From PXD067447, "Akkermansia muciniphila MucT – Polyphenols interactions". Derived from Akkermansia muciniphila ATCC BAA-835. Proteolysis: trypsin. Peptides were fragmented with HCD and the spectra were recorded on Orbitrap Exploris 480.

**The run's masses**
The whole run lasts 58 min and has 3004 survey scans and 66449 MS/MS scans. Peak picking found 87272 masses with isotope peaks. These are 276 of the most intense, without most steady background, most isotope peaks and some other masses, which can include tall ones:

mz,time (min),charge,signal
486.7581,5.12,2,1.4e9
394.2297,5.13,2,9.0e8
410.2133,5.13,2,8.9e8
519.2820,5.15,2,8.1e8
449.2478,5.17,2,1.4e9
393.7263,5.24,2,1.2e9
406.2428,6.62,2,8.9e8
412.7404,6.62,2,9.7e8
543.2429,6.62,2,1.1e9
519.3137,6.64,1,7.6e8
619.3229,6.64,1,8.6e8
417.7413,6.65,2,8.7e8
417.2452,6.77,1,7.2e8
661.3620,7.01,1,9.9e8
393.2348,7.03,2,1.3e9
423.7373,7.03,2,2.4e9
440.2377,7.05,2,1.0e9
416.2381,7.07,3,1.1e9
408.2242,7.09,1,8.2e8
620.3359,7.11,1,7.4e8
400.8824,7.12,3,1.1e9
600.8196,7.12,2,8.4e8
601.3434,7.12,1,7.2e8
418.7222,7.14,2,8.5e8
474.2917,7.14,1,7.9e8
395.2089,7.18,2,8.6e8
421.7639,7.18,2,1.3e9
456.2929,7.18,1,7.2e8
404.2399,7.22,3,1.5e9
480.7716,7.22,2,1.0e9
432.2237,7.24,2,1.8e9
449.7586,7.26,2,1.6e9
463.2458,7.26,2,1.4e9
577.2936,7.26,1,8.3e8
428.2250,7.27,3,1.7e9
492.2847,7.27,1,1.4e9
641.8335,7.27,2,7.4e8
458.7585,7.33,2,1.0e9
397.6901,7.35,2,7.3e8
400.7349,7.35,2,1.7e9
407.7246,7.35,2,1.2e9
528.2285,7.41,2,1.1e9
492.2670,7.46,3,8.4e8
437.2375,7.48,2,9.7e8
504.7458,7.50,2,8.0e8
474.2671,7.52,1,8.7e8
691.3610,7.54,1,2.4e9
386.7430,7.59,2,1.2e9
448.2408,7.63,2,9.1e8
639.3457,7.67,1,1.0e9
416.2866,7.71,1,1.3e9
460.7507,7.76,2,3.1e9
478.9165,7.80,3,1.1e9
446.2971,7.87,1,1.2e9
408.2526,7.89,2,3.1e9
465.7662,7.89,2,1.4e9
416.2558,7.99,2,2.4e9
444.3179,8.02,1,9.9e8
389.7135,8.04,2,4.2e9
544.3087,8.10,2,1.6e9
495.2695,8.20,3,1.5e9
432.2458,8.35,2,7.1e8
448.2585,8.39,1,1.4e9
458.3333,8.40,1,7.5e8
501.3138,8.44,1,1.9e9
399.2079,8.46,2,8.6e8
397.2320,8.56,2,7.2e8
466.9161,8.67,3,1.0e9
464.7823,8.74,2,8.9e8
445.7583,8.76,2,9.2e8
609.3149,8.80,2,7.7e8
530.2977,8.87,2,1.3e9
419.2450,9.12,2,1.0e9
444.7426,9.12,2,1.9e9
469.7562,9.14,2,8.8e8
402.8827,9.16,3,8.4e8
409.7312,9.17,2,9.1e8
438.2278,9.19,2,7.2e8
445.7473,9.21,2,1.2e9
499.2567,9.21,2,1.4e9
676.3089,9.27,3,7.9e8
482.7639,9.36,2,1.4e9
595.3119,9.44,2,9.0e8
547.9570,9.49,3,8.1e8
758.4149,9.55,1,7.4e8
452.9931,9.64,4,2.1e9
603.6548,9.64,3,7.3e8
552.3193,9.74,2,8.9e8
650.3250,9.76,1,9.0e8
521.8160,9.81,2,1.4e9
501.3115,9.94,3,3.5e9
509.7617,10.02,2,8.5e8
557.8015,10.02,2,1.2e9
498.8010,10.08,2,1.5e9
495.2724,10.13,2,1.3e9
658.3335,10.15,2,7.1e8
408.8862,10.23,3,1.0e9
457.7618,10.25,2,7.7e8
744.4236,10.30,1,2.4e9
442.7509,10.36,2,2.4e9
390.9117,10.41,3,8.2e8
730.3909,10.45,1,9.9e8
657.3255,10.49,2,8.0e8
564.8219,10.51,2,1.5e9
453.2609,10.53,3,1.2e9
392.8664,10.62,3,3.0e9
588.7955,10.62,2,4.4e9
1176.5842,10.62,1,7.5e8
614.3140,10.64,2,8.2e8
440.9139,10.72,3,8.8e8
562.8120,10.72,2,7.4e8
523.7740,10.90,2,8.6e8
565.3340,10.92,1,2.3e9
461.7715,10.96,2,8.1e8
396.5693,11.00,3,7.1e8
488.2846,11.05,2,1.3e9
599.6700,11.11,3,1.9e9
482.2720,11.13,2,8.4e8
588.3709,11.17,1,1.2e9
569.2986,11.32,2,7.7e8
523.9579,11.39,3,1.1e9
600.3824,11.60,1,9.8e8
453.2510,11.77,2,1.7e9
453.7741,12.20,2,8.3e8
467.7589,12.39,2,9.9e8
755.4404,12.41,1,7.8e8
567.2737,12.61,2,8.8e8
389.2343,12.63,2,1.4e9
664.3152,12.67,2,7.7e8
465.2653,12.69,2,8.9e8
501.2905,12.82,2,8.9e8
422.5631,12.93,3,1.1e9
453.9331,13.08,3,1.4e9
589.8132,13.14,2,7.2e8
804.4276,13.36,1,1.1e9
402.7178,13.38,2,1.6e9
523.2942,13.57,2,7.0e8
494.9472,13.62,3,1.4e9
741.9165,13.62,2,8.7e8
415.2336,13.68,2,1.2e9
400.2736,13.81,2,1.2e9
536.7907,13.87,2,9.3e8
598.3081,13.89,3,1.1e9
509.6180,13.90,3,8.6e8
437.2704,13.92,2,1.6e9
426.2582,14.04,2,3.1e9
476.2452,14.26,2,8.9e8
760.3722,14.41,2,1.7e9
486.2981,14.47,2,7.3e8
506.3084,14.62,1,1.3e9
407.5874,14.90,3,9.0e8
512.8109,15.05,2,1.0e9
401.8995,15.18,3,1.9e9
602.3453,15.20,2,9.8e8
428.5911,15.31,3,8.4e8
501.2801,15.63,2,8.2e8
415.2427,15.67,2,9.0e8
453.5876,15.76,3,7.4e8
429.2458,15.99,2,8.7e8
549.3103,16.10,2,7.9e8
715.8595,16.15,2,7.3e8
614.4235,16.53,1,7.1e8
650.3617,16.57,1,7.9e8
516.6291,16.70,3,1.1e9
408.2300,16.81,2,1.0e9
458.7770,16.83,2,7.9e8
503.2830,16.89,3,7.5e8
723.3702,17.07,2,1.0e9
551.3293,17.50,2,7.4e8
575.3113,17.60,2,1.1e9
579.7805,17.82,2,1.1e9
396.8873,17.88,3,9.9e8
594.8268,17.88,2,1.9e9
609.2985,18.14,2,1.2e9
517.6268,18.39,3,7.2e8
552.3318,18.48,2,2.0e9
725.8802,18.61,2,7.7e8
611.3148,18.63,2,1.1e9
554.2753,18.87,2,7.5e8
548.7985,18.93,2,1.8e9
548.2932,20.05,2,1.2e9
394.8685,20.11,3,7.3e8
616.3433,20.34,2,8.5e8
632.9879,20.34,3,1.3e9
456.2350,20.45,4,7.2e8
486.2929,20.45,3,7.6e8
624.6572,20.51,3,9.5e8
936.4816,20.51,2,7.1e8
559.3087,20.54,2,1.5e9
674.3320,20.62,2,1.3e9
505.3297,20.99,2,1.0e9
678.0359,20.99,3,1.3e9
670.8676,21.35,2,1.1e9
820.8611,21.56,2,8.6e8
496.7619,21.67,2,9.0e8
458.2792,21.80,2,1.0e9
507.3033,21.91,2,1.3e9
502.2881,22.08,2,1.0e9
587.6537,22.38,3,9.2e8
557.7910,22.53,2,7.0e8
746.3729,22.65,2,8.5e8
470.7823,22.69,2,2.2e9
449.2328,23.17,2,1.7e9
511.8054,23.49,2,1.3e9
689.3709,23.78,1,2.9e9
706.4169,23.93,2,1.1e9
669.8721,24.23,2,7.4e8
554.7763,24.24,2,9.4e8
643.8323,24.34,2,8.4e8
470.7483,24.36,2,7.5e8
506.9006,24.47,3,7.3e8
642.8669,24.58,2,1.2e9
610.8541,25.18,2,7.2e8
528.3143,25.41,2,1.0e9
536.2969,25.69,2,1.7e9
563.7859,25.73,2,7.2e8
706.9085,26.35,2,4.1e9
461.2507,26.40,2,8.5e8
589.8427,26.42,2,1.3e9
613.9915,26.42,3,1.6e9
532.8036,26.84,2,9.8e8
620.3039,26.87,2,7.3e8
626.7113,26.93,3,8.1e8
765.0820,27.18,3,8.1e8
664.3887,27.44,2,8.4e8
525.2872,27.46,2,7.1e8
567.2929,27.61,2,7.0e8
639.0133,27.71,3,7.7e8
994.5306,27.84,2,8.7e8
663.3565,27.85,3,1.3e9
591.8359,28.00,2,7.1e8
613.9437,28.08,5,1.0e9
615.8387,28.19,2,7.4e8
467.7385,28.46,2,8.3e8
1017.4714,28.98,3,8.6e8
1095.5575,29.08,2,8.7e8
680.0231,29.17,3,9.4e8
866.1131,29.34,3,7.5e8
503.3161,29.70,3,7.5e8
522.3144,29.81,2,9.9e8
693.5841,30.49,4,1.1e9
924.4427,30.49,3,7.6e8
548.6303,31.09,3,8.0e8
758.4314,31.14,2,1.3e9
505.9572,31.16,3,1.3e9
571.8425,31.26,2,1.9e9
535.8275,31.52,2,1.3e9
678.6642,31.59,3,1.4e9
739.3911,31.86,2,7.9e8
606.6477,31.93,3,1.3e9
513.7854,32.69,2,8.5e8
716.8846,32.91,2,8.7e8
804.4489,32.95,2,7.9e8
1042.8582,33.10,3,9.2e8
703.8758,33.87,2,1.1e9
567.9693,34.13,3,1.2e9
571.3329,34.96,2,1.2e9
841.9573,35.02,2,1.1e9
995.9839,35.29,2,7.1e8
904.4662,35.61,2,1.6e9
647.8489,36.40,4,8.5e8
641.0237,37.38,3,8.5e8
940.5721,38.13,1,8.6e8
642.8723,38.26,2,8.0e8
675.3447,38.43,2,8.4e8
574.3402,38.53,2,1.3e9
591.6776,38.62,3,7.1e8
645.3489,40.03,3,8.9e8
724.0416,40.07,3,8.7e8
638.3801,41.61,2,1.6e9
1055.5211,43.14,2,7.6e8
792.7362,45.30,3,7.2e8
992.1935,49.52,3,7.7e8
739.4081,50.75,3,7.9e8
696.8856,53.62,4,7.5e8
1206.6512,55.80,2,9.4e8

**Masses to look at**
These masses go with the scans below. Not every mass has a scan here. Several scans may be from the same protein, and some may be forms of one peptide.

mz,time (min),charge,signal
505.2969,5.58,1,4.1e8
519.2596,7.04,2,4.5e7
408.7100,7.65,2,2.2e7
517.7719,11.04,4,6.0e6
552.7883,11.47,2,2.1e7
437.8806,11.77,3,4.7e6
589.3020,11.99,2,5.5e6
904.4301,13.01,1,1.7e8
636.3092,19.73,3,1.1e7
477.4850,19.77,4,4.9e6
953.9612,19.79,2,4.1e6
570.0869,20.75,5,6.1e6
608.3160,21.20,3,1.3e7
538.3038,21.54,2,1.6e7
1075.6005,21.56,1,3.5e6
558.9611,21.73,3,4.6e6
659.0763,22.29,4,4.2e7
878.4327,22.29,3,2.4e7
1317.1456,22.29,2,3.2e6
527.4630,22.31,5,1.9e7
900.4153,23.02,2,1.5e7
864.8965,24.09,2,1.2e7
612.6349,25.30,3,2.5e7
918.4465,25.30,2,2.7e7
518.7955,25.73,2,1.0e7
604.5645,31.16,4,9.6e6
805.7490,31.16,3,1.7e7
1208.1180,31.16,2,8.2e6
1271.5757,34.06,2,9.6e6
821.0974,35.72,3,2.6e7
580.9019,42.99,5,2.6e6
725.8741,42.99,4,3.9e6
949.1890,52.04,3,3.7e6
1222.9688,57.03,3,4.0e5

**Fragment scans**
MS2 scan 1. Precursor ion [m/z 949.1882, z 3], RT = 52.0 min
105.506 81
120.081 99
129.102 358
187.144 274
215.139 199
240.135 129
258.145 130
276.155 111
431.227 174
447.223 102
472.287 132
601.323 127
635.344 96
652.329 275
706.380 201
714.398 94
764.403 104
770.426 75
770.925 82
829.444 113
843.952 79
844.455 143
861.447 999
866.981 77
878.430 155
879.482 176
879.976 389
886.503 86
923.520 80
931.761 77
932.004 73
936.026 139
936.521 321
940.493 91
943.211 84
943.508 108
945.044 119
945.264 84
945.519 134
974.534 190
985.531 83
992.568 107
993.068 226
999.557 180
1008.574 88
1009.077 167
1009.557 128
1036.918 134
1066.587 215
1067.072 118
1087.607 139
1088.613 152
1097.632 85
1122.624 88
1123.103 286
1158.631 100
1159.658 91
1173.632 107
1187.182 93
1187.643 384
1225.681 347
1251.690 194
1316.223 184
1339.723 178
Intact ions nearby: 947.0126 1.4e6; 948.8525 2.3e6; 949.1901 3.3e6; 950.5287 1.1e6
ID: TLEKEIDLAREIQ(+0.98)FALLPYEIPSR
Probability correct: 75%
Source protein: Putative PAS/PAC sensor protein (Amuc_1516, B2ULF0), if the peptide is right
Explained peaks: 120.081 Imm-F | 187.144 a2 | 215.139 b2 | 240.135 internal-EK-H2O | 258.145 internal-EK | 431.227 y7++ | 472.287 y4 | 601.323 b5 | 706.380 b12++ | 714.398 b6 | 764.403 y6 | 770.925 b13++ | 829.444 b7 | 844.455 b14++ | 861.447 y7 | 879.976 b15++ | 936.521 b16++ | 943.508 p-NH3+++ | 974.534 y8 | 993.068 b17++ | 1009.077 y17++ | 1066.587 y18++ | 1087.607 y9 | 1088.613 y9 iso1 | 1123.103 b19++ | 1158.631 y10 | 1187.643 b20++ | 1251.690 y21++ | 1316.223 y22++

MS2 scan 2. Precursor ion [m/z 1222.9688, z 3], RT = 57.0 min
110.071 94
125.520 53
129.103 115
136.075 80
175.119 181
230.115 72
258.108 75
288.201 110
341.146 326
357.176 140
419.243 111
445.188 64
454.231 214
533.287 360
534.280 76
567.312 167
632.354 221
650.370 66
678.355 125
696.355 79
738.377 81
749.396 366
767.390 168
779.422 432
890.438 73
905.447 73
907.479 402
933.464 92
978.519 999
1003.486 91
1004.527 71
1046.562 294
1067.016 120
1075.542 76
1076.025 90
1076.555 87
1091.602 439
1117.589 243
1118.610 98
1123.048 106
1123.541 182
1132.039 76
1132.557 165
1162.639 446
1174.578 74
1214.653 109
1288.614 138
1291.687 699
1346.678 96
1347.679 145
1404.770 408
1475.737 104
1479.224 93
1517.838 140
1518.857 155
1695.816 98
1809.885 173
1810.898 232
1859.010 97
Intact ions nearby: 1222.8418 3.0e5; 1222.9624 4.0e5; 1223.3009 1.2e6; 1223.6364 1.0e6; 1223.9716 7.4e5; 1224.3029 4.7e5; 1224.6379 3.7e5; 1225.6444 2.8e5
ID: GAEVIAHAPSIATQEYGNPDQLIEAIAQFVNMLR
Probability correct: 90%
Source protein: ROK family protein (Amuc_0097, B2ULP8)
Explained peaks: 110.071 Imm-H | 136.075 Imm-Y | 175.119 y1 | 230.115 a3 | 258.108 b3 | 288.201 y2 | 341.146 internal-PDQ | 357.176 b4 | 419.243 y3 | 454.231 internal-PDQL | 533.287 y4 | 567.312 internal-PDQLI | 632.354 y5 | 678.355 b7 | 696.355 internal-PDQLIE | 738.377 b15++ | 749.396 b8 | 779.422 y6 | 890.438 y7-NH3 | 905.447 b18++ | 907.479 y7 | 933.464 b10 | 978.519 y8 | 1046.562 b11 | 1091.602 y9 | 1117.589 b12 | 1123.048 b22-H2O++ | 1123.541 b22-NH3++ | 1132.039 b22++ | 1162.639 y10 | 1288.614 b25++ | 1291.687 y11 | 1404.770 y12 | 1475.737 b15 | 1517.838 y13 | 1695.816 b17 | 1809.885 b18 | 1810.898 b18 iso1

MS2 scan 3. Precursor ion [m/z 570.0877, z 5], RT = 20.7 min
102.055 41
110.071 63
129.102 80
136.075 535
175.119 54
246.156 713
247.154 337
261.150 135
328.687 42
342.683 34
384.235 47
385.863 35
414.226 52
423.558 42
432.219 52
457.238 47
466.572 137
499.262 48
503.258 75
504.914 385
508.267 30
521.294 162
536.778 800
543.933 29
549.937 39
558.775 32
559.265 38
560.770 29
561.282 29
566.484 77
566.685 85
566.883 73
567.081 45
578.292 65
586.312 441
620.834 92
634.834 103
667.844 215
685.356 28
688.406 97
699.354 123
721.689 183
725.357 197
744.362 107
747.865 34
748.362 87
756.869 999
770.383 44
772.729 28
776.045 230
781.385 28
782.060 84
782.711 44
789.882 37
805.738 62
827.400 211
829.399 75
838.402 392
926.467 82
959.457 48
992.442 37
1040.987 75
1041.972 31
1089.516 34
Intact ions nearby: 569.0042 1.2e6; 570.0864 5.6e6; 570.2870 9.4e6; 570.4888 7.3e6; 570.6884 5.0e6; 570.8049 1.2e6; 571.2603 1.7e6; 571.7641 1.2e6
ID: GRLGHYGNRGSLEDYVGNREIAADAR
Probability correct: 99%
Source protein: ROK family protein (Amuc_0097, B2ULP8)
Explained peaks: 102.055 Imm-E | 110.071 Imm-H | 136.075 Imm-Y | 175.119 y1 | 246.156 y2 | 261.150 b5++ | 342.683 b6++ | 384.235 b4 | 385.863 b11+++ | 423.558 b12+++ | 432.219 y4 | 466.572 b13+++ | 499.262 y9-H2O++ | 503.258 y5 | 504.914 b14+++ | 508.267 y9++ | 521.294 b5 | 536.778 y10++ | 559.265 b15+++ | 566.484 p-H2O^5 | 566.685 p-NH3^5 | 566.883 p-NH3^5 iso1 | 567.081 p-NH3^5 iso2 | 578.292 b11++ | 586.312 y11++ | 634.834 b12++ | 667.844 y12++ | 699.354 b13++ | 721.689 y20+++ | 725.357 y13++ | 744.362 b20+++ | 747.865 b14-H2O++ | 748.362 b14-NH3++ | 756.869 b14++ | 776.045 y21+++ | 782.060 b21+++ | 789.882 y14++ | 805.738 b22+++ | 838.402 b15++

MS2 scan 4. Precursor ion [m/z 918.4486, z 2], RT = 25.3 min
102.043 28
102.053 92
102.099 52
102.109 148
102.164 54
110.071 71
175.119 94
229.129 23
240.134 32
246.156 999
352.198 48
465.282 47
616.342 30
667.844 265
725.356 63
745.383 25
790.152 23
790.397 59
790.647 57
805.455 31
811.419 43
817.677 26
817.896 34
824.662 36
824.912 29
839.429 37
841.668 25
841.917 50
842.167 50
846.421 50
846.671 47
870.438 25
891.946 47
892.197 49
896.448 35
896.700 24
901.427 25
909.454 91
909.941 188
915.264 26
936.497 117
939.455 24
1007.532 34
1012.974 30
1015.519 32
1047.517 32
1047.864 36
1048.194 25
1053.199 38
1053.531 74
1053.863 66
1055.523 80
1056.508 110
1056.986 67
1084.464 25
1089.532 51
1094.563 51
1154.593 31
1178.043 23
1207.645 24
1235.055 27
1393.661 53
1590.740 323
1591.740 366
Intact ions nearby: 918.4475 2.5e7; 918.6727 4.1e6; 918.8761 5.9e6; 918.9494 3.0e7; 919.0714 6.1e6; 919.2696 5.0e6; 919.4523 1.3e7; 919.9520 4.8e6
Compared with scan 3, the neutral mass is about 1010.52 Da lighter. Recurring here: that scan's y1, y2, y12++ and y13++.
ID: GSLEDYVGNREIAADAR
Probability correct: 99%
Source protein: ROK family protein (Amuc_0097, B2ULP8)
Explained peaks: 175.119 y1 | 229.129 y2-NH3 | 240.134 b3-H2O | 246.156 y2 | 616.342 y6 | 667.844 y12++ | 725.356 y13++ | 745.383 y7 | 846.421 y15++ | 909.941 p-NH3++ | 1015.519 y9 | 1055.523 y10-NH3 | 1154.593 y11-NH3 | 1590.740 b15 | 1591.740 b15 iso1

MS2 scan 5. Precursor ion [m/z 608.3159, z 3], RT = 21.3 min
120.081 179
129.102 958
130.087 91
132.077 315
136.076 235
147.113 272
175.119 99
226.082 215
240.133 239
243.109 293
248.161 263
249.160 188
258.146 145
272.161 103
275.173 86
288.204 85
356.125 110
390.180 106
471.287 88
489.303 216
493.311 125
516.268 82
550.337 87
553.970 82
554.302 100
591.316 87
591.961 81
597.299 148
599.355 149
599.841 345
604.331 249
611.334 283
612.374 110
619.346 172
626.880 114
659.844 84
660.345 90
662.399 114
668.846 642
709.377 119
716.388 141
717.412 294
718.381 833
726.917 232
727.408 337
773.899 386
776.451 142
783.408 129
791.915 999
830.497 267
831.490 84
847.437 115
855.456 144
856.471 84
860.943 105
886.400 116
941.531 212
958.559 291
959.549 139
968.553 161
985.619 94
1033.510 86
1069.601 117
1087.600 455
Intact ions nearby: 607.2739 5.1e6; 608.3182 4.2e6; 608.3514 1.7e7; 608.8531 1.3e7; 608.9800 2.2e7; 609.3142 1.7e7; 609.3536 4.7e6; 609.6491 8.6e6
ID: YLDGHSHVPMRIEIR
Probability correct: 90%
Source protein: Putative PAS/PAC sensor protein (Amuc_1516, B2ULF0)
Explained peaks: 136.076 Imm-Y | 175.119 y1 | 249.160 a2 | 288.204 y2 | 516.268 y13+++ | 619.346 y10++ | 716.388 y12++ | 773.899 y13++
Looks chimeric with: KEQLIDQLTK, 2+, precursor 608.35. Ions: 147.113 y1 | 248.161 y2 | 258.146 b2 | 489.303 y4 | 604.331 y5 | 612.374 b5 | 717.412 y6 | 830.497 y7 | 855.456 b7 | 958.559 y8 | 1087.600 y9

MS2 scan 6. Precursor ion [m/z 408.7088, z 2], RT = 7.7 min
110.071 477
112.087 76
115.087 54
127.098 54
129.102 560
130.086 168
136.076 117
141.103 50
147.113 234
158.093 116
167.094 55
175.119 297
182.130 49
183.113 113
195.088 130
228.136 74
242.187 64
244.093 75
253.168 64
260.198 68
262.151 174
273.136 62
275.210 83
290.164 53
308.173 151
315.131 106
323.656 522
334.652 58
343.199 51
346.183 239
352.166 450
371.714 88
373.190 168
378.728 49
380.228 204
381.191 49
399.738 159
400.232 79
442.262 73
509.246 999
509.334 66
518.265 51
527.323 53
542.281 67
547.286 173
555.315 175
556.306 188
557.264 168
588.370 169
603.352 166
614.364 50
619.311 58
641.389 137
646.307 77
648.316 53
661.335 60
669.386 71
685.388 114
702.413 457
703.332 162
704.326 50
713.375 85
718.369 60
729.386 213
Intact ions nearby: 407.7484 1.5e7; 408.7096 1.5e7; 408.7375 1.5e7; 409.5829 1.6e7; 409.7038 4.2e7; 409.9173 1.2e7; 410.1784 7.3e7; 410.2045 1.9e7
ID: LGHYGNR
Probability correct: 90%
Source protein: ROK family protein (Amuc_0097, B2ULP8)
Explained peaks: 110.071 Imm-H | 112.087 Imm-R-NH3 | 136.076 Imm-Y | 158.093 y1-NH3 | 175.119 y1 | 290.164 b3-H2O | 308.173 b3 | 323.656 y5++ | 346.183 y3 | 352.166 y6++ | 509.246 y4 | 646.307 y5 | 703.332 y6

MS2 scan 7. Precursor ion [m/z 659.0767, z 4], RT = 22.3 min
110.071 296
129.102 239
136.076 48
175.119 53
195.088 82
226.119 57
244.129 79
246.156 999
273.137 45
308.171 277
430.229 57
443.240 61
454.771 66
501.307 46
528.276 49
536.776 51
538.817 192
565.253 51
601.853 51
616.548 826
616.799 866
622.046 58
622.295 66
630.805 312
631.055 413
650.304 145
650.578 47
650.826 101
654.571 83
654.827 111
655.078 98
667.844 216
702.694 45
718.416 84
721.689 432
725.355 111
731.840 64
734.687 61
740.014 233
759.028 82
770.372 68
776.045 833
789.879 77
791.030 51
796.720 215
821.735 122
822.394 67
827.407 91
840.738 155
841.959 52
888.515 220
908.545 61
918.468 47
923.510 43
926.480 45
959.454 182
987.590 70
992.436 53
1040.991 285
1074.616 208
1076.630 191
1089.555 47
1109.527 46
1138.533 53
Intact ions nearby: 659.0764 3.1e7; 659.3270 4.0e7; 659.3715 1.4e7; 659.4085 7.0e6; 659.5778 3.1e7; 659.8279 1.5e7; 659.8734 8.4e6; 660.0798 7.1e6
Compared with scan 3, the neutral mass is about 213.12 Da lighter. Shared peaks include that scan's y1, y2, y10++, y12++, y13++, y14++, y20+++ and y21+++. Moved by the same mass, divided by the ion's charge: that scan's b5 to 308.171 (b3 here), b12++ to 528.276 (b10++ here), b14++ to 650.304 (b12++ here), b15++ to 731.840 (b13++ here), b22+++ to 734.687 (b20+++ here).
ID: LGHYGNRGSLEDYVGNREIAADAR
Probability correct: 99%
Source protein: ROK family protein (Amuc_0097, B2ULP8)
Explained peaks: 110.071 Imm-H | 136.076 Imm-Y | 175.119 y1 | 195.088 internal-GH | 246.156 y2 | 308.171 b3 | 528.276 b10++ | 536.776 y10++ | 616.548 y22++++ | 616.799 y22++++ iso1 | 630.805 y23++++ | 631.055 y23++++ iso1 | 650.304 b12++ | 654.571 p-H2O++++ | 654.827 p-H2O++++ iso1 | 655.078 p-H2O++++ iso2 | 667.844 y12++ | 721.689 y20+++ | 725.355 y13++ | 731.840 b13++ | 734.687 b20+++ | 776.045 y21+++ | 789.879 y14++ | 796.720 b22+++ | 821.735 y22+++ | 840.738 y23+++

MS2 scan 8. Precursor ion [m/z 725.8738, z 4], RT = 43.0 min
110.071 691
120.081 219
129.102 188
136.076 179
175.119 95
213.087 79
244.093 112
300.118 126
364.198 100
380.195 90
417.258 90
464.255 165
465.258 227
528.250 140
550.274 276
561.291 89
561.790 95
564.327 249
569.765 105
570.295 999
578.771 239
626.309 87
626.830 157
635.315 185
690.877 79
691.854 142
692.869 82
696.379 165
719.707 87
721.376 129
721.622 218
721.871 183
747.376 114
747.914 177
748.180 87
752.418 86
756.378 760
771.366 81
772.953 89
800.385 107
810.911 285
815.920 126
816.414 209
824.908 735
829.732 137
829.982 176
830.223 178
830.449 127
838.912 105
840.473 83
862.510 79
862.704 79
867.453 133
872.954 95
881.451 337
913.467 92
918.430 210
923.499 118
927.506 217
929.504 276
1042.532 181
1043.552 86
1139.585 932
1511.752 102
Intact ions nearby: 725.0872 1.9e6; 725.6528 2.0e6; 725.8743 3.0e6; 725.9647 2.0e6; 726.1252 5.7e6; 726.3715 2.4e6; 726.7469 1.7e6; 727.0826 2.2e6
ID: AAEDRDLFHTLIEHIPDSIYFKNR
Probability correct: 99%
Source protein: Putative PAS/PAC sensor protein (Amuc_1516, B2ULF0)
Explained peaks: 110.071 Imm-H | 120.081 Imm-F | 136.076 Imm-Y | 175.119 y1 | 213.087 internal-PD | 300.118 internal-PDS | 364.198 y5++ | 380.195 internal-IEH | 417.258 y3 | 464.255 y7++ | 528.250 b9++ | 550.274 b14+++ | 561.291 y9-H2O++ | 561.790 y9-H2O++ iso1 | 564.327 y4 | 569.765 b10-H2O++ | 570.295 y9++ | 578.771 b10++ | 626.309 b11-H2O++ | 635.315 b11++ | 691.854 b12++ | 721.376 p-H2O++++ | 721.622 p-NH3++++ | 721.871 p-NH3++++ iso1 | 747.376 b13-H2O++ | 756.378 b13++ | 771.366 b7 | 824.908 b14++ | 840.473 y6 | 881.451 b15++ | 918.430 b8 | 923.499 y15++ | 927.506 y7 | 1042.532 y8 | 1139.585 y9 | 1511.752 b13

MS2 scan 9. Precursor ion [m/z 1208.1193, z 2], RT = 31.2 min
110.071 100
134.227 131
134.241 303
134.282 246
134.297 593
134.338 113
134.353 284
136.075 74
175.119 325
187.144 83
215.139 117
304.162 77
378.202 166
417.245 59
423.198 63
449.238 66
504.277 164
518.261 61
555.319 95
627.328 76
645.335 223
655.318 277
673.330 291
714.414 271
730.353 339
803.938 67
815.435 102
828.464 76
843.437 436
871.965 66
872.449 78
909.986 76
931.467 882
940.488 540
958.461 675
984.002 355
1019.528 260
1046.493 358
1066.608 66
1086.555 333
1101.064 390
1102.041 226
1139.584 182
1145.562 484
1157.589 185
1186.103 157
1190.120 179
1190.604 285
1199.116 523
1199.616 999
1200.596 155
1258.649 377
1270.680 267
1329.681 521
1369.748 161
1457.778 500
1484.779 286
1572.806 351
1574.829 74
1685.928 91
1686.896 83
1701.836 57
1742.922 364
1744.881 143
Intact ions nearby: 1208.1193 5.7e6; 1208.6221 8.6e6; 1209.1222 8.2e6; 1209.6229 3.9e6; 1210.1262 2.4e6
ID: TLYASHGIDKAIVDCNPISLER
Probability correct: 99%
Source protein: ROK family protein (Amuc_0097, B2ULP8)
Explained peaks: 110.071 Imm-H | 136.075 Imm-Y | 175.119 y1 | 187.144 a2 | 215.139 b2 | 304.162 y2 | 378.202 b3 | 417.245 y3 | 423.198 internal-HGID | 449.238 b4 | 504.277 y4 | 518.261 b5-H2O | 627.328 b12-NH3++ | 645.335 a6 | 655.318 b6-H2O | 673.330 b6 | 714.414 y6 | 730.353 b7 | 828.464 y7 | 843.437 b8 | 871.965 y16++ | 931.467 y8 | 940.488 y17++ | 958.461 b9 | 984.002 y18++ | 1019.528 y19++ | 1046.493 y9 | 1086.555 b10 | 1101.064 y20++ | 1139.584 b11-H2O | 1145.562 y10 | 1157.589 b11 | 1199.116 p-H2O++ | 1199.616 p-NH3++ | 1258.649 y11 | 1270.680 b12 | 1329.681 y12 | 1369.748 b13 | 1457.778 y13 | 1484.779 b14 | 1572.806 y14 | 1701.836 b16 | 1742.922 y16

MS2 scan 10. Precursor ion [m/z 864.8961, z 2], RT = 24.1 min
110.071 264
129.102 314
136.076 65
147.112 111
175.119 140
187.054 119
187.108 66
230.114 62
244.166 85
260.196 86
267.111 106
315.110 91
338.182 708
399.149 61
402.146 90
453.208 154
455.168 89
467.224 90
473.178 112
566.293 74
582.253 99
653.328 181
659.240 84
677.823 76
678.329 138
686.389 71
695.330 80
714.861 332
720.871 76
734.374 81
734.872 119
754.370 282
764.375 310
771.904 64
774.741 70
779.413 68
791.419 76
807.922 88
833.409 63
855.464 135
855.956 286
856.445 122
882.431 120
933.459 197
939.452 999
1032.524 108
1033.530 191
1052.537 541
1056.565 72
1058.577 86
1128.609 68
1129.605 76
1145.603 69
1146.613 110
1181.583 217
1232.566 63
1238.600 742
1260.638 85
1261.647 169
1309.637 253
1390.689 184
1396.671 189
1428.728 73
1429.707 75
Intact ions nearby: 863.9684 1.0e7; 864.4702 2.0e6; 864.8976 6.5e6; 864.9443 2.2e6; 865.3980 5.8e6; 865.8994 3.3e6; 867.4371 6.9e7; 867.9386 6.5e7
ID: GATCSAGELGQTSIDYR
Probability correct: 99%
Source protein: ROK family protein (Amuc_0097, B2ULP8)
Explained peaks: 136.076 Imm-Y | 175.119 y1 | 230.114 b3 | 315.110 b4-H2O | 338.182 y2 | 402.146 b5-H2O | 453.208 y3 | 473.178 b6-H2O | 566.293 y4 | 653.328 y5 | 659.240 b8-H2O | 754.370 y6 | 882.431 y7 | 939.452 y8 | 1052.537 y9 | 1181.583 y10 | 1238.600 y11 | 1309.637 y12 | 1396.671 y13
Looks chimeric with: SLHEDIVTQDDVSIR, 2+, precursor 863.94. Ions: 467.224 b4 | 582.253 b5 | 933.459 y8 | 1260.638 y11

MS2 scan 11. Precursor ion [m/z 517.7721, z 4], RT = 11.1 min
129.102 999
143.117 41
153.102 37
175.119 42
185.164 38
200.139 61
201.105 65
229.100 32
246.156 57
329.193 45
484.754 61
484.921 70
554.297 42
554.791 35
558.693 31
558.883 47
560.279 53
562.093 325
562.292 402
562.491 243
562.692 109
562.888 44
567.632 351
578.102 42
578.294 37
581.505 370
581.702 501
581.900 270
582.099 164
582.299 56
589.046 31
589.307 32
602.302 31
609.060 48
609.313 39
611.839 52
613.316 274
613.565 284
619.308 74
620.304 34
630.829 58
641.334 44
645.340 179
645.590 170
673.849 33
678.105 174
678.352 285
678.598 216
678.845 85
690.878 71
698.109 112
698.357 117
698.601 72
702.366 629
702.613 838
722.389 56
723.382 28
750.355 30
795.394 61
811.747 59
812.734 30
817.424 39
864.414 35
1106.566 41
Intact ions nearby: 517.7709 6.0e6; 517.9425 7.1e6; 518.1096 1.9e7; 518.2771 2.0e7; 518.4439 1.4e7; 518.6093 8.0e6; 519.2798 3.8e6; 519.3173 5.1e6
ID: IVKTDSGKEYTLSREDAR
Probability correct: 90%
Source protein: DUF2589 domain-containing protein (Amuc_1011, B2UQV2)
Explained peaks: 175.119 y1 | 185.164 a2 | 246.156 y2 | 619.308 y16+++ | 620.304 y10++ | 864.414 y15++

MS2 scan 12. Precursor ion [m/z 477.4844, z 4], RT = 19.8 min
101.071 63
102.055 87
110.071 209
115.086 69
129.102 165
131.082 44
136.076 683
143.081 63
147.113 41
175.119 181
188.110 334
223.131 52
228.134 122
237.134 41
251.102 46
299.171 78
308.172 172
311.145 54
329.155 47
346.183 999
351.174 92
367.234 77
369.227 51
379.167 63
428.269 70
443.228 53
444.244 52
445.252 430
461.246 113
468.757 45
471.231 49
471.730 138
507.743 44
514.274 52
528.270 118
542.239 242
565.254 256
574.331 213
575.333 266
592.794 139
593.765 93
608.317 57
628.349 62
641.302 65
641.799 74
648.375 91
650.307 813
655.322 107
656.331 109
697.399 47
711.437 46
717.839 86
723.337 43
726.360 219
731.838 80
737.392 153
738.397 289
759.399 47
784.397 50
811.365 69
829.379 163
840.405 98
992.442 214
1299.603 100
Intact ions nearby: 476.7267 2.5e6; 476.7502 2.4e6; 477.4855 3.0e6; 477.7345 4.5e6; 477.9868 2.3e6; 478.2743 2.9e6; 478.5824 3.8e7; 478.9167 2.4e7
Relative to scan 7, this peptide measures about 726.37 Da lighter. Shared peaks include scan 7's b3, b10++, b12++, b13++ and y1.
ID: LGHYGNRGSLEDYVGNR
Probability correct: 99%
Source protein: ROK family protein (Amuc_0097, B2ULP8)
Explained peaks: 102.055 Imm-E | 110.071 Imm-H | 136.076 Imm-Y | 175.119 y1 | 223.131 y4++ | 308.172 b3 | 329.155 y3-NH3 | 346.183 y3 | 445.252 y4 | 471.231 b4 | 471.730 b9++ | 528.270 b10++ | 592.794 b11++ | 608.317 y5 | 641.302 b12-H2O++ | 641.799 b12-NH3++ | 650.307 b12++ | 723.337 y6 | 731.838 b13++ | 1299.603 b12

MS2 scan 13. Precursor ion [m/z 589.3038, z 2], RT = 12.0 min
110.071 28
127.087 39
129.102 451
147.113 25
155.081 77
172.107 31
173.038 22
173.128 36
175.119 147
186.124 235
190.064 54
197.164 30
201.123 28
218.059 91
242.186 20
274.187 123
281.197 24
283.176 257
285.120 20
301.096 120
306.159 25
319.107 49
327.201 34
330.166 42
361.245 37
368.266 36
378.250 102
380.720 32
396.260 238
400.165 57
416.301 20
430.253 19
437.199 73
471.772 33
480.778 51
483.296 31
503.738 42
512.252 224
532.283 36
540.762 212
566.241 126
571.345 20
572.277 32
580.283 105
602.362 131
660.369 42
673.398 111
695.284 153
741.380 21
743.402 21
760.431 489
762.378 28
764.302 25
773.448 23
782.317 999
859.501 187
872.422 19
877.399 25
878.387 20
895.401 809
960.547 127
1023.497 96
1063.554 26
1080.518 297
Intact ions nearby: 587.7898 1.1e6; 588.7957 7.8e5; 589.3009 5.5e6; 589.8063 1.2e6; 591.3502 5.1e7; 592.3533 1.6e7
ID: NCTVSAGELKR
Probability correct: 99%
Source protein: DUF2589 domain-containing protein (Amuc_1011, B2UQV2)
Explained peaks: 175.119 y1 | 190.064 a2 | 218.059 b2 | 301.096 b3-H2O | 319.107 b3 | 380.720 y7++ | 400.165 b4-H2O | 416.301 y3 | 430.253 y8++ | 471.772 y9-H2O++ | 480.778 y9++ | 532.283 y10++ | 602.362 y5 | 673.398 y6 | 743.402 y7-NH3 | 760.431 y7 | 859.501 y8 | 960.547 y9 | 1063.554 y10

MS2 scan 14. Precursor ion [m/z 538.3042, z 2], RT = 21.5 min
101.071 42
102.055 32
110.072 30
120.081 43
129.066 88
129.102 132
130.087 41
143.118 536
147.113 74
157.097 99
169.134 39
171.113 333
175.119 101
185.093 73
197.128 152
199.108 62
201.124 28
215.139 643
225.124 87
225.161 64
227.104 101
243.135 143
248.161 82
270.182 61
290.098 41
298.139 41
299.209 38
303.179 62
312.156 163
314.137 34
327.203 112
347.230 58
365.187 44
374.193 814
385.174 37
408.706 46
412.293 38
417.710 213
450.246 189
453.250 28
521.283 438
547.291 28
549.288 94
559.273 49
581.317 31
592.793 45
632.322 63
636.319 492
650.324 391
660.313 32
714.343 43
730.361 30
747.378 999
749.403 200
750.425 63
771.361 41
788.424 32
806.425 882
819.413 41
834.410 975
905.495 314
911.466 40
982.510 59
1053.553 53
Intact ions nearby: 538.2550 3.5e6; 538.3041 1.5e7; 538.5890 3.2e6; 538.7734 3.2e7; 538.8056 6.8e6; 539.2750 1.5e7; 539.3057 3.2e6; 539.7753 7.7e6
ID: GIVGISSDVTK
Probability correct: 99%
Source protein: Putative PAS/PAC sensor protein (Amuc_1516, B2ULF0)
Explained peaks: 129.102 y1-H2O | 130.087 y1-NH3 | 143.118 a2 | 147.113 y1 | 171.113 b2 | 248.161 y2 | 270.182 b3 | 290.098 internal-SSD | 299.209 a4 | 327.203 b4 | 347.230 y3 | 453.250 y9++ | 549.288 y5 | 636.319 y6 | 749.403 y7 | 806.425 y8 | 905.495 y9
Looks chimeric with: EISPEAFQR, 2+, precursor 538.77. Ions: 175.119 y1 | 243.135 b2 | 303.179 y2 | 450.246 y3 | 521.283 y4 | 650.324 y5 | 747.378 y6 | 834.410 y7

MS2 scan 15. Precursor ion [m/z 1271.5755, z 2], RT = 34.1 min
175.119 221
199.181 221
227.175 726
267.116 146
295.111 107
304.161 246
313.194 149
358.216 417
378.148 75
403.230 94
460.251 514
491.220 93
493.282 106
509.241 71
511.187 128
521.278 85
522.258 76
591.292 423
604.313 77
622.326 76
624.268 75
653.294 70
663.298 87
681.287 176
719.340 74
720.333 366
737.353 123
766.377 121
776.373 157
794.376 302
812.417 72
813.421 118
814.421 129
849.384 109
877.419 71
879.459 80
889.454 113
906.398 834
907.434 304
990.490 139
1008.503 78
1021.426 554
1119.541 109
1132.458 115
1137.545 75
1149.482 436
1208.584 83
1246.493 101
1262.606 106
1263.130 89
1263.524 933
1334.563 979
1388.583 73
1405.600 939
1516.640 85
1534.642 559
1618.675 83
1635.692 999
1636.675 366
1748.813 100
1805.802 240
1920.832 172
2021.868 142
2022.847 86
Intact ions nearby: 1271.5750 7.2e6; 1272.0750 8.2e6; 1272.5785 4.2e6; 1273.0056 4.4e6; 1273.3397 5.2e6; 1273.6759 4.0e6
ID: ILMYTDGLTEAANQDGEEMGVER
Probability correct: 99%
Source protein: Putative PAS/PAC sensor protein (Amuc_1516, B2ULF0)
Explained peaks: 175.119 y1 | 199.181 a2 | 227.175 b2 | 267.116 internal-MY-CO | 295.111 internal-MY | 304.161 y2 | 358.216 b3 | 403.230 y3 | 460.251 y4 | 493.282 a4 | 509.241 internal-LMYT | 511.187 internal-MYTD | 521.278 b4 | 591.292 y5 | 604.313 b5-H2O | 622.326 b5 | 719.340 b6-H2O | 720.333 y6 | 737.353 b6 | 766.377 a7 | 794.376 b7 | 849.384 y7 | 889.454 b8-H2O | 906.398 y8 | 990.490 b9-H2O | 1008.503 b9 | 1021.426 y9 | 1119.541 b10-H2O | 1132.458 y10-NH3 | 1137.545 b10 | 1149.482 y10 | 1208.584 b11 | 1246.493 y11-NH3 | 1263.524 y11 | 1334.563 y12 | 1388.583 y13-NH3 | 1405.600 y13 | 1516.640 y14-H2O | 1534.642 y14 | 1618.675 y15-NH3 | 1635.692 y15 | 1805.802 y17 | 1920.832 y18 | 2021.868 y19

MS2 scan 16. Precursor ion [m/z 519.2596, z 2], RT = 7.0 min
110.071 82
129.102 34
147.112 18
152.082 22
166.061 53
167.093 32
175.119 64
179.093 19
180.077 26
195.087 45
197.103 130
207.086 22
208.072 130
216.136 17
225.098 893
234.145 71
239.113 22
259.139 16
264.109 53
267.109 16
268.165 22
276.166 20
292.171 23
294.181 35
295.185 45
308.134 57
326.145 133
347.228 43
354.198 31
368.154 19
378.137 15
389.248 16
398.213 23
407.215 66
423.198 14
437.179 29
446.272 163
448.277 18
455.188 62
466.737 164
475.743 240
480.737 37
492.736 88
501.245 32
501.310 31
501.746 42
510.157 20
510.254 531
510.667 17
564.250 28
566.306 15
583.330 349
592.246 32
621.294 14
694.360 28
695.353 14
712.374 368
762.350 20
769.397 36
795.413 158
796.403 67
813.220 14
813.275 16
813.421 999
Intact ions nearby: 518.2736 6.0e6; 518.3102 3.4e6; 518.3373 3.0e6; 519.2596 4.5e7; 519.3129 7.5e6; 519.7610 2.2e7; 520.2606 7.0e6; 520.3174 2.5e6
ID: SHTEHGLTR
Probability correct: 99%
Source protein: Putative PAS/PAC sensor protein (Amuc_1516, B2ULF0)
Explained peaks: 110.071 Imm-H | 167.093 internal-HG-CO | 175.119 y1 | 195.087 internal-HG | 197.103 a2 | 207.086 b2-H2O | 225.098 b2 | 239.113 internal-HT | 259.139 y2-NH3 | 267.109 internal-EH | 276.166 y2 | 292.171 y5++ | 308.134 b3-H2O | 326.145 b3 | 368.154 internal-HTE | 389.248 y3 | 407.215 y7++ | 423.198 b8-H2O++ | 437.179 b4-H2O | 446.272 y4 | 455.188 b4 | 466.737 y8-H2O++ | 475.743 y8++ | 510.254 p-H2O++ | 564.250 a5 | 566.306 y5-NH3 | 583.330 y5 | 592.246 b5 | 694.360 y6-H2O | 695.353 y6-NH3 | 712.374 y6 | 762.350 b7 | 795.413 y7-H2O | 813.421 y7

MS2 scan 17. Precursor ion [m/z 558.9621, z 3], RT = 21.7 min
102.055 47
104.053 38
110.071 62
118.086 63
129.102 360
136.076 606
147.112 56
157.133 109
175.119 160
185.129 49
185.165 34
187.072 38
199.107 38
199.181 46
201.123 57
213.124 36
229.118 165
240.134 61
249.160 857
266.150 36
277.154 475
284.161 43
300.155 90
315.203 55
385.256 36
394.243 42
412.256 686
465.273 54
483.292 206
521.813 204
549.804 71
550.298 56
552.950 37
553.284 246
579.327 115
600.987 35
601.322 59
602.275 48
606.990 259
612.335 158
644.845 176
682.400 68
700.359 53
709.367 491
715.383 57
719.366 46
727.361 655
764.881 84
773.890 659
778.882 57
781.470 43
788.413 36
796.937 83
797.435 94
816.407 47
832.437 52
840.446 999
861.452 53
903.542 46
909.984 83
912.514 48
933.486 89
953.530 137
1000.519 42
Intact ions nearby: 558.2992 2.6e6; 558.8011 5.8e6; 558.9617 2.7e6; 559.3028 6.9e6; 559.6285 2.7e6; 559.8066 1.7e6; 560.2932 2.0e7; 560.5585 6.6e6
ID: KEEMDIMVTGRPIR
Probability correct: 99%
Source protein: Putative PAS/PAC sensor protein (Amuc_1516, B2ULF0)
Explained peaks: 102.055 Imm-E | 104.053 Imm-M | 175.119 y1 | 240.134 b2-H2O | 385.256 y3 | 465.273 y8++ | 521.813 y9++ | 553.284 p-NH3+++ | 579.327 y10++ | 644.845 y11++ | 682.400 y6-NH3 | 700.359 y12-H2O++ | 709.367 y12++ | 764.881 y13-H2O++ | 773.890 y13++ | 781.470 y7-NH3 | 912.514 y8-NH3
Looks chimeric with: YLIDEAPPAK, 2+, precursor 558.80. Ions: 147.112 y1 | 277.154 b2 | 315.203 y3 | 412.256 y4 | 483.292 y5 | 612.335 y6 | 727.361 y7 | 840.446 y8 | 953.530 y9

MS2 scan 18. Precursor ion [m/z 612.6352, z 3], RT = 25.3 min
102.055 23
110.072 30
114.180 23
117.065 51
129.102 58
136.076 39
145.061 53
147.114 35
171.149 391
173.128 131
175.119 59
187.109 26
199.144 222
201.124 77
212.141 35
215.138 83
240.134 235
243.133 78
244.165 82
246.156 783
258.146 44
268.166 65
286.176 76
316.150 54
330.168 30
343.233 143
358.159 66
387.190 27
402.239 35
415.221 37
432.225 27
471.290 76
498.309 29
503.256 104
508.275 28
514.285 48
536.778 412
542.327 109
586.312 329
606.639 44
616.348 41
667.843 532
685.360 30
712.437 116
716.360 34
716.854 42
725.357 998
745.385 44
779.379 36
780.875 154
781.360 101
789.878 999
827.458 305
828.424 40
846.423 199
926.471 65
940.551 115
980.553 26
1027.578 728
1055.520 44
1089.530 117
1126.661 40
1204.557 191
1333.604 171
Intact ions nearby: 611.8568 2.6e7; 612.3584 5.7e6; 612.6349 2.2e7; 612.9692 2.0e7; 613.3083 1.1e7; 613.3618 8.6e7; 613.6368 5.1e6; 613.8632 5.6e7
Same neutral mass as scan 4, at another charge and at about the same time. The peaks in common include that scan's y1, y2, y6, y7, y12++, y13++ and y15++.
ID: GSLEDYVGNREIAADAR
Probability correct: 99%
Source protein: ROK family protein (Amuc_0097, B2ULP8)
Explained peaks: 102.055 Imm-E | 117.065 a2 | 136.076 Imm-Y | 145.061 b2 | 173.128 internal-SL-CO | 175.119 y1 | 201.124 internal-SL | 215.138 internal-LE-CO | 240.134 b3-H2O | 243.133 internal-LE | 246.156 y2 | 258.146 b3 | 330.168 internal-SLE | 358.159 internal-LED | 387.190 b4 | 432.225 y4 | 503.256 y5 | 536.778 y10++ | 586.312 y11++ | 616.348 y6 | 667.843 y12++ | 716.360 y13-H2O++ | 725.357 y13++ | 745.385 y7 | 780.875 y14-H2O++ | 781.360 y14-NH3++ | 789.878 y14++ | 846.423 y15++ | 1055.520 y10-NH3

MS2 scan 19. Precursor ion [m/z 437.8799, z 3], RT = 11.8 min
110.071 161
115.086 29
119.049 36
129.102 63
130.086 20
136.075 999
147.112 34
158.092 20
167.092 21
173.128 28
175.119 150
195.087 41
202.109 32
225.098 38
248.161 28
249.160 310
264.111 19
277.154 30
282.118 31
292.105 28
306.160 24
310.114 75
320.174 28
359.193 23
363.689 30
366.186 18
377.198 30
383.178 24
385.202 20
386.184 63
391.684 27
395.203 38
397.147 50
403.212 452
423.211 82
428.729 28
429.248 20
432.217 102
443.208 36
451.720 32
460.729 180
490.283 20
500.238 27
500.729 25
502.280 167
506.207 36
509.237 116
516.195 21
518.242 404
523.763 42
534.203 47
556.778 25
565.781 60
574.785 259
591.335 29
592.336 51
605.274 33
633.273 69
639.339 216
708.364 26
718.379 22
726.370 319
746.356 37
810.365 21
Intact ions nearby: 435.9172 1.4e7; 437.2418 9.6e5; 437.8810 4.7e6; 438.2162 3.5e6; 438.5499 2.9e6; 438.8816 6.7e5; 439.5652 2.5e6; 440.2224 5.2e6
Compared with scan 5, this peptide measures about 511.31 Da lighter. Shared peaks include scan 5's y1. Moved by the same mass, divided by the ion's charge: scan 5's y10++ to 363.689 (y6++ here), y12++ to 460.729 (y8++ here), y13++ to 518.242 (y9++ here).
ID: YLDGHSHVPMR
Probability correct: 99%
Source protein: Putative PAS/PAC sensor protein (Amuc_1516, B2ULF0)
Explained peaks: 110.071 Imm-H | 136.075 Imm-Y | 158.092 y1-NH3 | 167.092 internal-GH-CO | 175.119 y1 | 195.087 internal-GH | 202.109 y3++ | 225.098 internal-HS | 249.160 a2 | 264.111 internal-GHS-H2O | 277.154 b2 | 282.118 internal-GHS | 306.160 y2 | 310.114 internal-DGH | 320.174 y5++ | 363.689 y6++ | 385.202 y3-H2O | 386.184 y3-NH3 | 397.147 internal-DGHS | 403.212 y3 | 423.211 y7-H2O++ | 432.217 y7++ | 451.720 y8-H2O++ | 460.729 y8++ | 502.280 y4 | 509.237 y9-H2O++ | 518.242 y9++ | 565.781 y10-H2O++ | 574.785 y10++ | 639.339 y5 | 708.364 y6-H2O | 726.370 y6

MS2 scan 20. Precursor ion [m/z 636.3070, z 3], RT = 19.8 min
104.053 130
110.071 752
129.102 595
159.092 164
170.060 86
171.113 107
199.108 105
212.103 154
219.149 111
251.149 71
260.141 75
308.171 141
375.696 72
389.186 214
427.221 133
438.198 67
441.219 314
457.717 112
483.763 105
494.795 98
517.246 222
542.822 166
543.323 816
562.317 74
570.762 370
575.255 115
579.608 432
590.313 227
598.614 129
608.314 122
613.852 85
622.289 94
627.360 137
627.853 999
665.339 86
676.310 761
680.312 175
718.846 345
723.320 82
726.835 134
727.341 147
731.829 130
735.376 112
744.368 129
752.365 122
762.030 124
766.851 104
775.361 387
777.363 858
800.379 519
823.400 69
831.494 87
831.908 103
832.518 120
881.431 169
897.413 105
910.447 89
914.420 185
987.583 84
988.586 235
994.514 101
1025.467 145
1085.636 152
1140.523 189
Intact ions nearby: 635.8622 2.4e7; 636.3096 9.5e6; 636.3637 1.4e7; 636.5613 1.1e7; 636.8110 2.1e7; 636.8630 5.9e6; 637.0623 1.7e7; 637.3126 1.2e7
The same neutral mass as scan 12, in a different charge state and at about the same time. Shared peaks include scan 12's b3, b13++ and y5.
ID: LGHYGNRGSLEDYVGNR
Probability correct: 90%
Source protein: ROK family protein (Amuc_0097, B2ULP8)
Explained peaks: 110.071 Imm-H | 171.113 b2 | 308.171 b3 | 579.608 y15+++ | 598.614 y16+++ | 608.314 y5 | 718.846 y13++ | 723.320 b13-NH3++ | 731.829 b13++ | 800.379 y14++ | 897.413 y16++
Looks chimeric with: MKNQEIHLPTPNPEHPYGGGNGR, 4+, precursor 636.56. Ions: 260.141 b2 | 517.246 y6 | 680.312 y7 | 744.368 b6 | 777.363 y8 | 881.431 b7 | 914.420 y9 | 994.514 b8 | 1140.523 y11

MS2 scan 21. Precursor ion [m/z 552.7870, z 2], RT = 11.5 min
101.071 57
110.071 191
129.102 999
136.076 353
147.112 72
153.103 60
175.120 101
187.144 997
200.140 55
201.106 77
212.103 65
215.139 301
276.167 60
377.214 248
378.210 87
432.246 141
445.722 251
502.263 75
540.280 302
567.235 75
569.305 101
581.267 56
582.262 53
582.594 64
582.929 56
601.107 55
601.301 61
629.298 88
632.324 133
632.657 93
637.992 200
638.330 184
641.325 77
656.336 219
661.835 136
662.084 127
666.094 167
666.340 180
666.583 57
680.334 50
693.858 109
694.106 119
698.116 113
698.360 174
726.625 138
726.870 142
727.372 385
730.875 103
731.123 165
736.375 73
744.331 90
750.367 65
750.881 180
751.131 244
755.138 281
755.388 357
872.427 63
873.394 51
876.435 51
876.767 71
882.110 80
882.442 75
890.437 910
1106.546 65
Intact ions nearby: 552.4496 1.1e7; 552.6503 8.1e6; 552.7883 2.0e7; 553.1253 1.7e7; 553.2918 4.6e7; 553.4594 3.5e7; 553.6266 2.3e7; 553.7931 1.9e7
Relative to scan 9, the neutral mass is about 1310.66 Da lighter. The peaks in common include that scan's b2. Moved by the same mass, divided by the ion's charge: scan 9's y13 to 147.112 (y1 here), y20++ to 445.722 (y8++ here).
ID: TLYASHGIDK
Probability correct: 99%
Source protein: ROK family protein (Amuc_0097, B2ULP8)
Explained peaks: 110.071 Imm-H | 129.102 y1-H2O | 136.076 Imm-Y | 147.112 y1 | 187.144 a2 | 215.139 b2 | 432.246 y4 | 445.722 y8++ | 502.263 y9++ | 569.305 y5 | 638.330 y6-H2O | 656.336 y6 | 727.372 y7 | 872.427 y8-H2O | 890.437 y8

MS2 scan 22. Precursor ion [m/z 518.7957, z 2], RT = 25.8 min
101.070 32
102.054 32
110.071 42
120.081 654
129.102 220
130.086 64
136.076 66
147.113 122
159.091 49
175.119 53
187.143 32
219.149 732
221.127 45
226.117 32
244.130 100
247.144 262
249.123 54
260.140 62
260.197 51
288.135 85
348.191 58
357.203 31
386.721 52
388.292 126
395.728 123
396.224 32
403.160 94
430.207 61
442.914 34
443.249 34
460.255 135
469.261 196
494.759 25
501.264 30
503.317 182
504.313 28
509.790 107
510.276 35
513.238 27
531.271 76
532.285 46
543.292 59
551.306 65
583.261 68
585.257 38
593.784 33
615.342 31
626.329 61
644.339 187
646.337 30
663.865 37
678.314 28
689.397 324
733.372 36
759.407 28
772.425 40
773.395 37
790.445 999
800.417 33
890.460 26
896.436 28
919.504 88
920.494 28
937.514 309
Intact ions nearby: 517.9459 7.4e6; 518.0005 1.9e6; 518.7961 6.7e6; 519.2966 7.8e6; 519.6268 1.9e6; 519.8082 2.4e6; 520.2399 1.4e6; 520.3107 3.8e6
ID: VFTWDKIK
Probability correct: 99%
Source protein: Putative PAS/PAC sensor protein (Amuc_1516, B2ULF0)
Explained peaks: 120.081 Imm-F | 129.102 y1-H2O | 130.086 y1-NH3 | 147.113 y1 | 159.091 Imm-W | 219.149 a2 | 221.127 internal-FT-CO | 244.130 internal-DK | 247.144 b2 | 249.123 internal-FT | 260.140 internal-TW-CO | 260.197 y2 | 288.135 internal-TW | 348.191 b3 | 386.721 y6-H2O++ | 388.292 y3 | 395.728 y6++ | 403.160 internal-TWD | 430.207 internal-WDK | 460.255 y7-H2O++ | 469.261 y7++ | 503.317 y4 | 509.790 p-H2O++ | 510.276 p-NH3++ | 543.292 internal-WDKI | 689.397 y5 | 790.445 y6 | 919.504 y7-H2O | 920.494 y7-NH3 | 937.514 y7

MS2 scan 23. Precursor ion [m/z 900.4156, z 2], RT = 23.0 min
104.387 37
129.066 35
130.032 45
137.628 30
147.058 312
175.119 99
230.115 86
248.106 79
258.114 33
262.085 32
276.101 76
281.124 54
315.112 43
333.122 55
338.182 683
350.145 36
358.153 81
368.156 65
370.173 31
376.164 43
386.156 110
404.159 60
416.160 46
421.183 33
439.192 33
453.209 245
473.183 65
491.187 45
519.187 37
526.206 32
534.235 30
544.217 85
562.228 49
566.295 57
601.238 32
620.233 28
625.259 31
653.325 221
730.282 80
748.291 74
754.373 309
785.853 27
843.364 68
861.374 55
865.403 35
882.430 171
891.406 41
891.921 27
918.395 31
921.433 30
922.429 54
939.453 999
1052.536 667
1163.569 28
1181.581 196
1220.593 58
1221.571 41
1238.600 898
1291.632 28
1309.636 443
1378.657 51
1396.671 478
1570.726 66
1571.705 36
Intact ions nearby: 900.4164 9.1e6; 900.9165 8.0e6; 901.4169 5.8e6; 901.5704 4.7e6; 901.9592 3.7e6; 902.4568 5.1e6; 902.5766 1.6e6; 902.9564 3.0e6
Relative to scan 10, this peptide measures about 71.04 Da heavier. The peaks in common include scan 10's y6, y7, y8, y9, y10, y11, y12 and y13.
ID: GATC(+71.04)SAGELGQTSIDYR
Probability correct: 90%
Source protein: ROK family protein (Amuc_0097, B2ULP8)
Explained peaks: 129.066 b2 | 175.119 y1 | 230.115 b3 | 248.106 internal-TC(+71.04)-CO | 262.085 internal-C(+71.04)S | 276.101 internal-TC(+71.04) | 315.112 internal-C(+71.04)SA-H2O | 333.122 internal-C(+71.04)SA | 338.182 y2 | 376.164 a4 | 404.159 b4 | 453.209 y3 | 473.183 b5-H2O | 491.187 b5 | 534.235 a6 | 544.217 b6-H2O | 562.228 b6 | 566.295 y4 | 601.238 b7-H2O | 653.325 y5 | 730.282 b8-H2O | 748.291 b8 | 754.373 y6 | 843.364 b9-H2O | 861.374 b9 | 865.403 y7-NH3 | 882.430 y7 | 891.406 p-H2O++ | 918.395 b10 | 921.433 y8-H2O | 922.429 y8-NH3 | 939.453 y8 | 1052.536 y9 | 1163.569 y10-H2O | 1181.581 y10 | 1220.593 y11-H2O | 1221.571 y11-NH3 | 1238.600 y11 | 1291.632 y12-H2O | 1309.636 y12 | 1378.657 y13-H2O | 1396.671 y13 | 1570.726 y14

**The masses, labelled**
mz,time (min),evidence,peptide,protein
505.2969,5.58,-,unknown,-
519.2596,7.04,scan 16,SHTEHGLTR,Putative PAS/PAC sensor protein (B2ULF0)
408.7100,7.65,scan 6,LGHYGNR,ROK family protein (B2ULP8)
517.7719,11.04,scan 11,IVKTDSGKEYTLSREDAR,DUF2589 domain-containing protein (B2UQV2)
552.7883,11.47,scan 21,TLYASHGIDK,ROK family protein (B2ULP8)
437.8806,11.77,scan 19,YLDGHSHVPMR,Putative PAS/PAC sensor protein (B2ULF0)
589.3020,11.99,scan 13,NCTVSAGELKR,DUF2589 domain-containing protein (B2UQV2)
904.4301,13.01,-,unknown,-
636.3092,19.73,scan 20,LGHYGNRGSLEDYVGNR,ROK family protein (B2ULP8)
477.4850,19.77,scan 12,LGHYGNRGSLEDYVGNR,ROK family protein (B2ULP8)
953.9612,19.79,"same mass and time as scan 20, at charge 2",LGHYGNRGSLEDYVGNR,ROK family protein (B2ULP8)
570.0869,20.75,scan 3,GRLGHYGNRGSLEDYVGNREIAADAR,ROK family protein (B2ULP8)
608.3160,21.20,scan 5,YLDGHSHVPMRIEIR,Putative PAS/PAC sensor protein (B2ULF0)
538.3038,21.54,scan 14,GIVGISSDVTK,Putative PAS/PAC sensor protein (B2ULF0)
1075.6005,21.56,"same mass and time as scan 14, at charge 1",GIVGISSDVTK,Putative PAS/PAC sensor protein (B2ULF0)
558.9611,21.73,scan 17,KEEMDIMVTGRPIR,Putative PAS/PAC sensor protein (B2ULF0)
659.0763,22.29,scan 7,LGHYGNRGSLEDYVGNREIAADAR,ROK family protein (B2ULP8)
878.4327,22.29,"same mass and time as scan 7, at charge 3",LGHYGNRGSLEDYVGNREIAADAR,ROK family protein (B2ULP8)
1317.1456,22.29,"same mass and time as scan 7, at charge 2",LGHYGNRGSLEDYVGNREIAADAR,ROK family protein (B2ULP8)
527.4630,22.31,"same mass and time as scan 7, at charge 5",LGHYGNRGSLEDYVGNREIAADAR,ROK family protein (B2ULP8)
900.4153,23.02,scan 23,GATC(+71.04)SAGELGQTSIDYR,ROK family protein (B2ULP8)
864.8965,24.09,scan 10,GATCSAGELGQTSIDYR,ROK family protein (B2ULP8)
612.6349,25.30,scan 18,GSLEDYVGNREIAADAR,ROK family protein (B2ULP8)
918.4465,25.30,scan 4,GSLEDYVGNREIAADAR,ROK family protein (B2ULP8)
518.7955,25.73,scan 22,VFTWDKIK,Putative PAS/PAC sensor protein (B2ULF0)
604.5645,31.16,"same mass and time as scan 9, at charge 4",TLYASHGIDKAIVDCNPISLER,ROK family protein (B2ULP8)
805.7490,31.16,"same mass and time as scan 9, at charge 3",TLYASHGIDKAIVDCNPISLER,ROK family protein (B2ULP8)
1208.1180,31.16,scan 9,TLYASHGIDKAIVDCNPISLER,ROK family protein (B2ULP8)
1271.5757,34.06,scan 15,ILMYTDGLTEAANQDGEEMGVER,Putative PAS/PAC sensor protein (B2ULF0)
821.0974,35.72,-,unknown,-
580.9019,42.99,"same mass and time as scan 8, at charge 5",AAEDRDLFHTLIEHIPDSIYFKNR,Putative PAS/PAC sensor protein (B2ULF0)
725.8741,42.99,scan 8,AAEDRDLFHTLIEHIPDSIYFKNR,Putative PAS/PAC sensor protein (B2ULF0)
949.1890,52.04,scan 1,TLEKEIDLAREIQ(+0.98)FALLPYEIPSR (uncertain),"Putative PAS/PAC sensor protein (B2ULF0), if the peptide is right"
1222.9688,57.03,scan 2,GAEVIAHAPSIATQEYGNPDQLIEAIAQFVNMLR,ROK family protein (B2ULP8)

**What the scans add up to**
- Scans 2, 3, 4, 6, 7, 9, 10, 12, 18, 20, 21 and 23: 9 peptides of ROK family protein (Amuc_0097, B2ULP8). These scans cover residues 25-58 and 155-219 of its 319 residues.
- Scans 5, 8, 14, 15, 16, 17, 19 and 22: 8 peptides of Putative PAS/PAC sensor protein (Amuc_1516, B2ULF0). These scans cover residues 13-20, 84-98, 144-167, 209-222, 254-264, 309-317 and 470-492 of its 545 residues. Scan 1 may belong here too.
- Scans 11 and 13: 2 peptides of DUF2589 domain-containing protein (Amuc_1011, B2UQV2). These scans cover residues 245-273 of its 279 residues.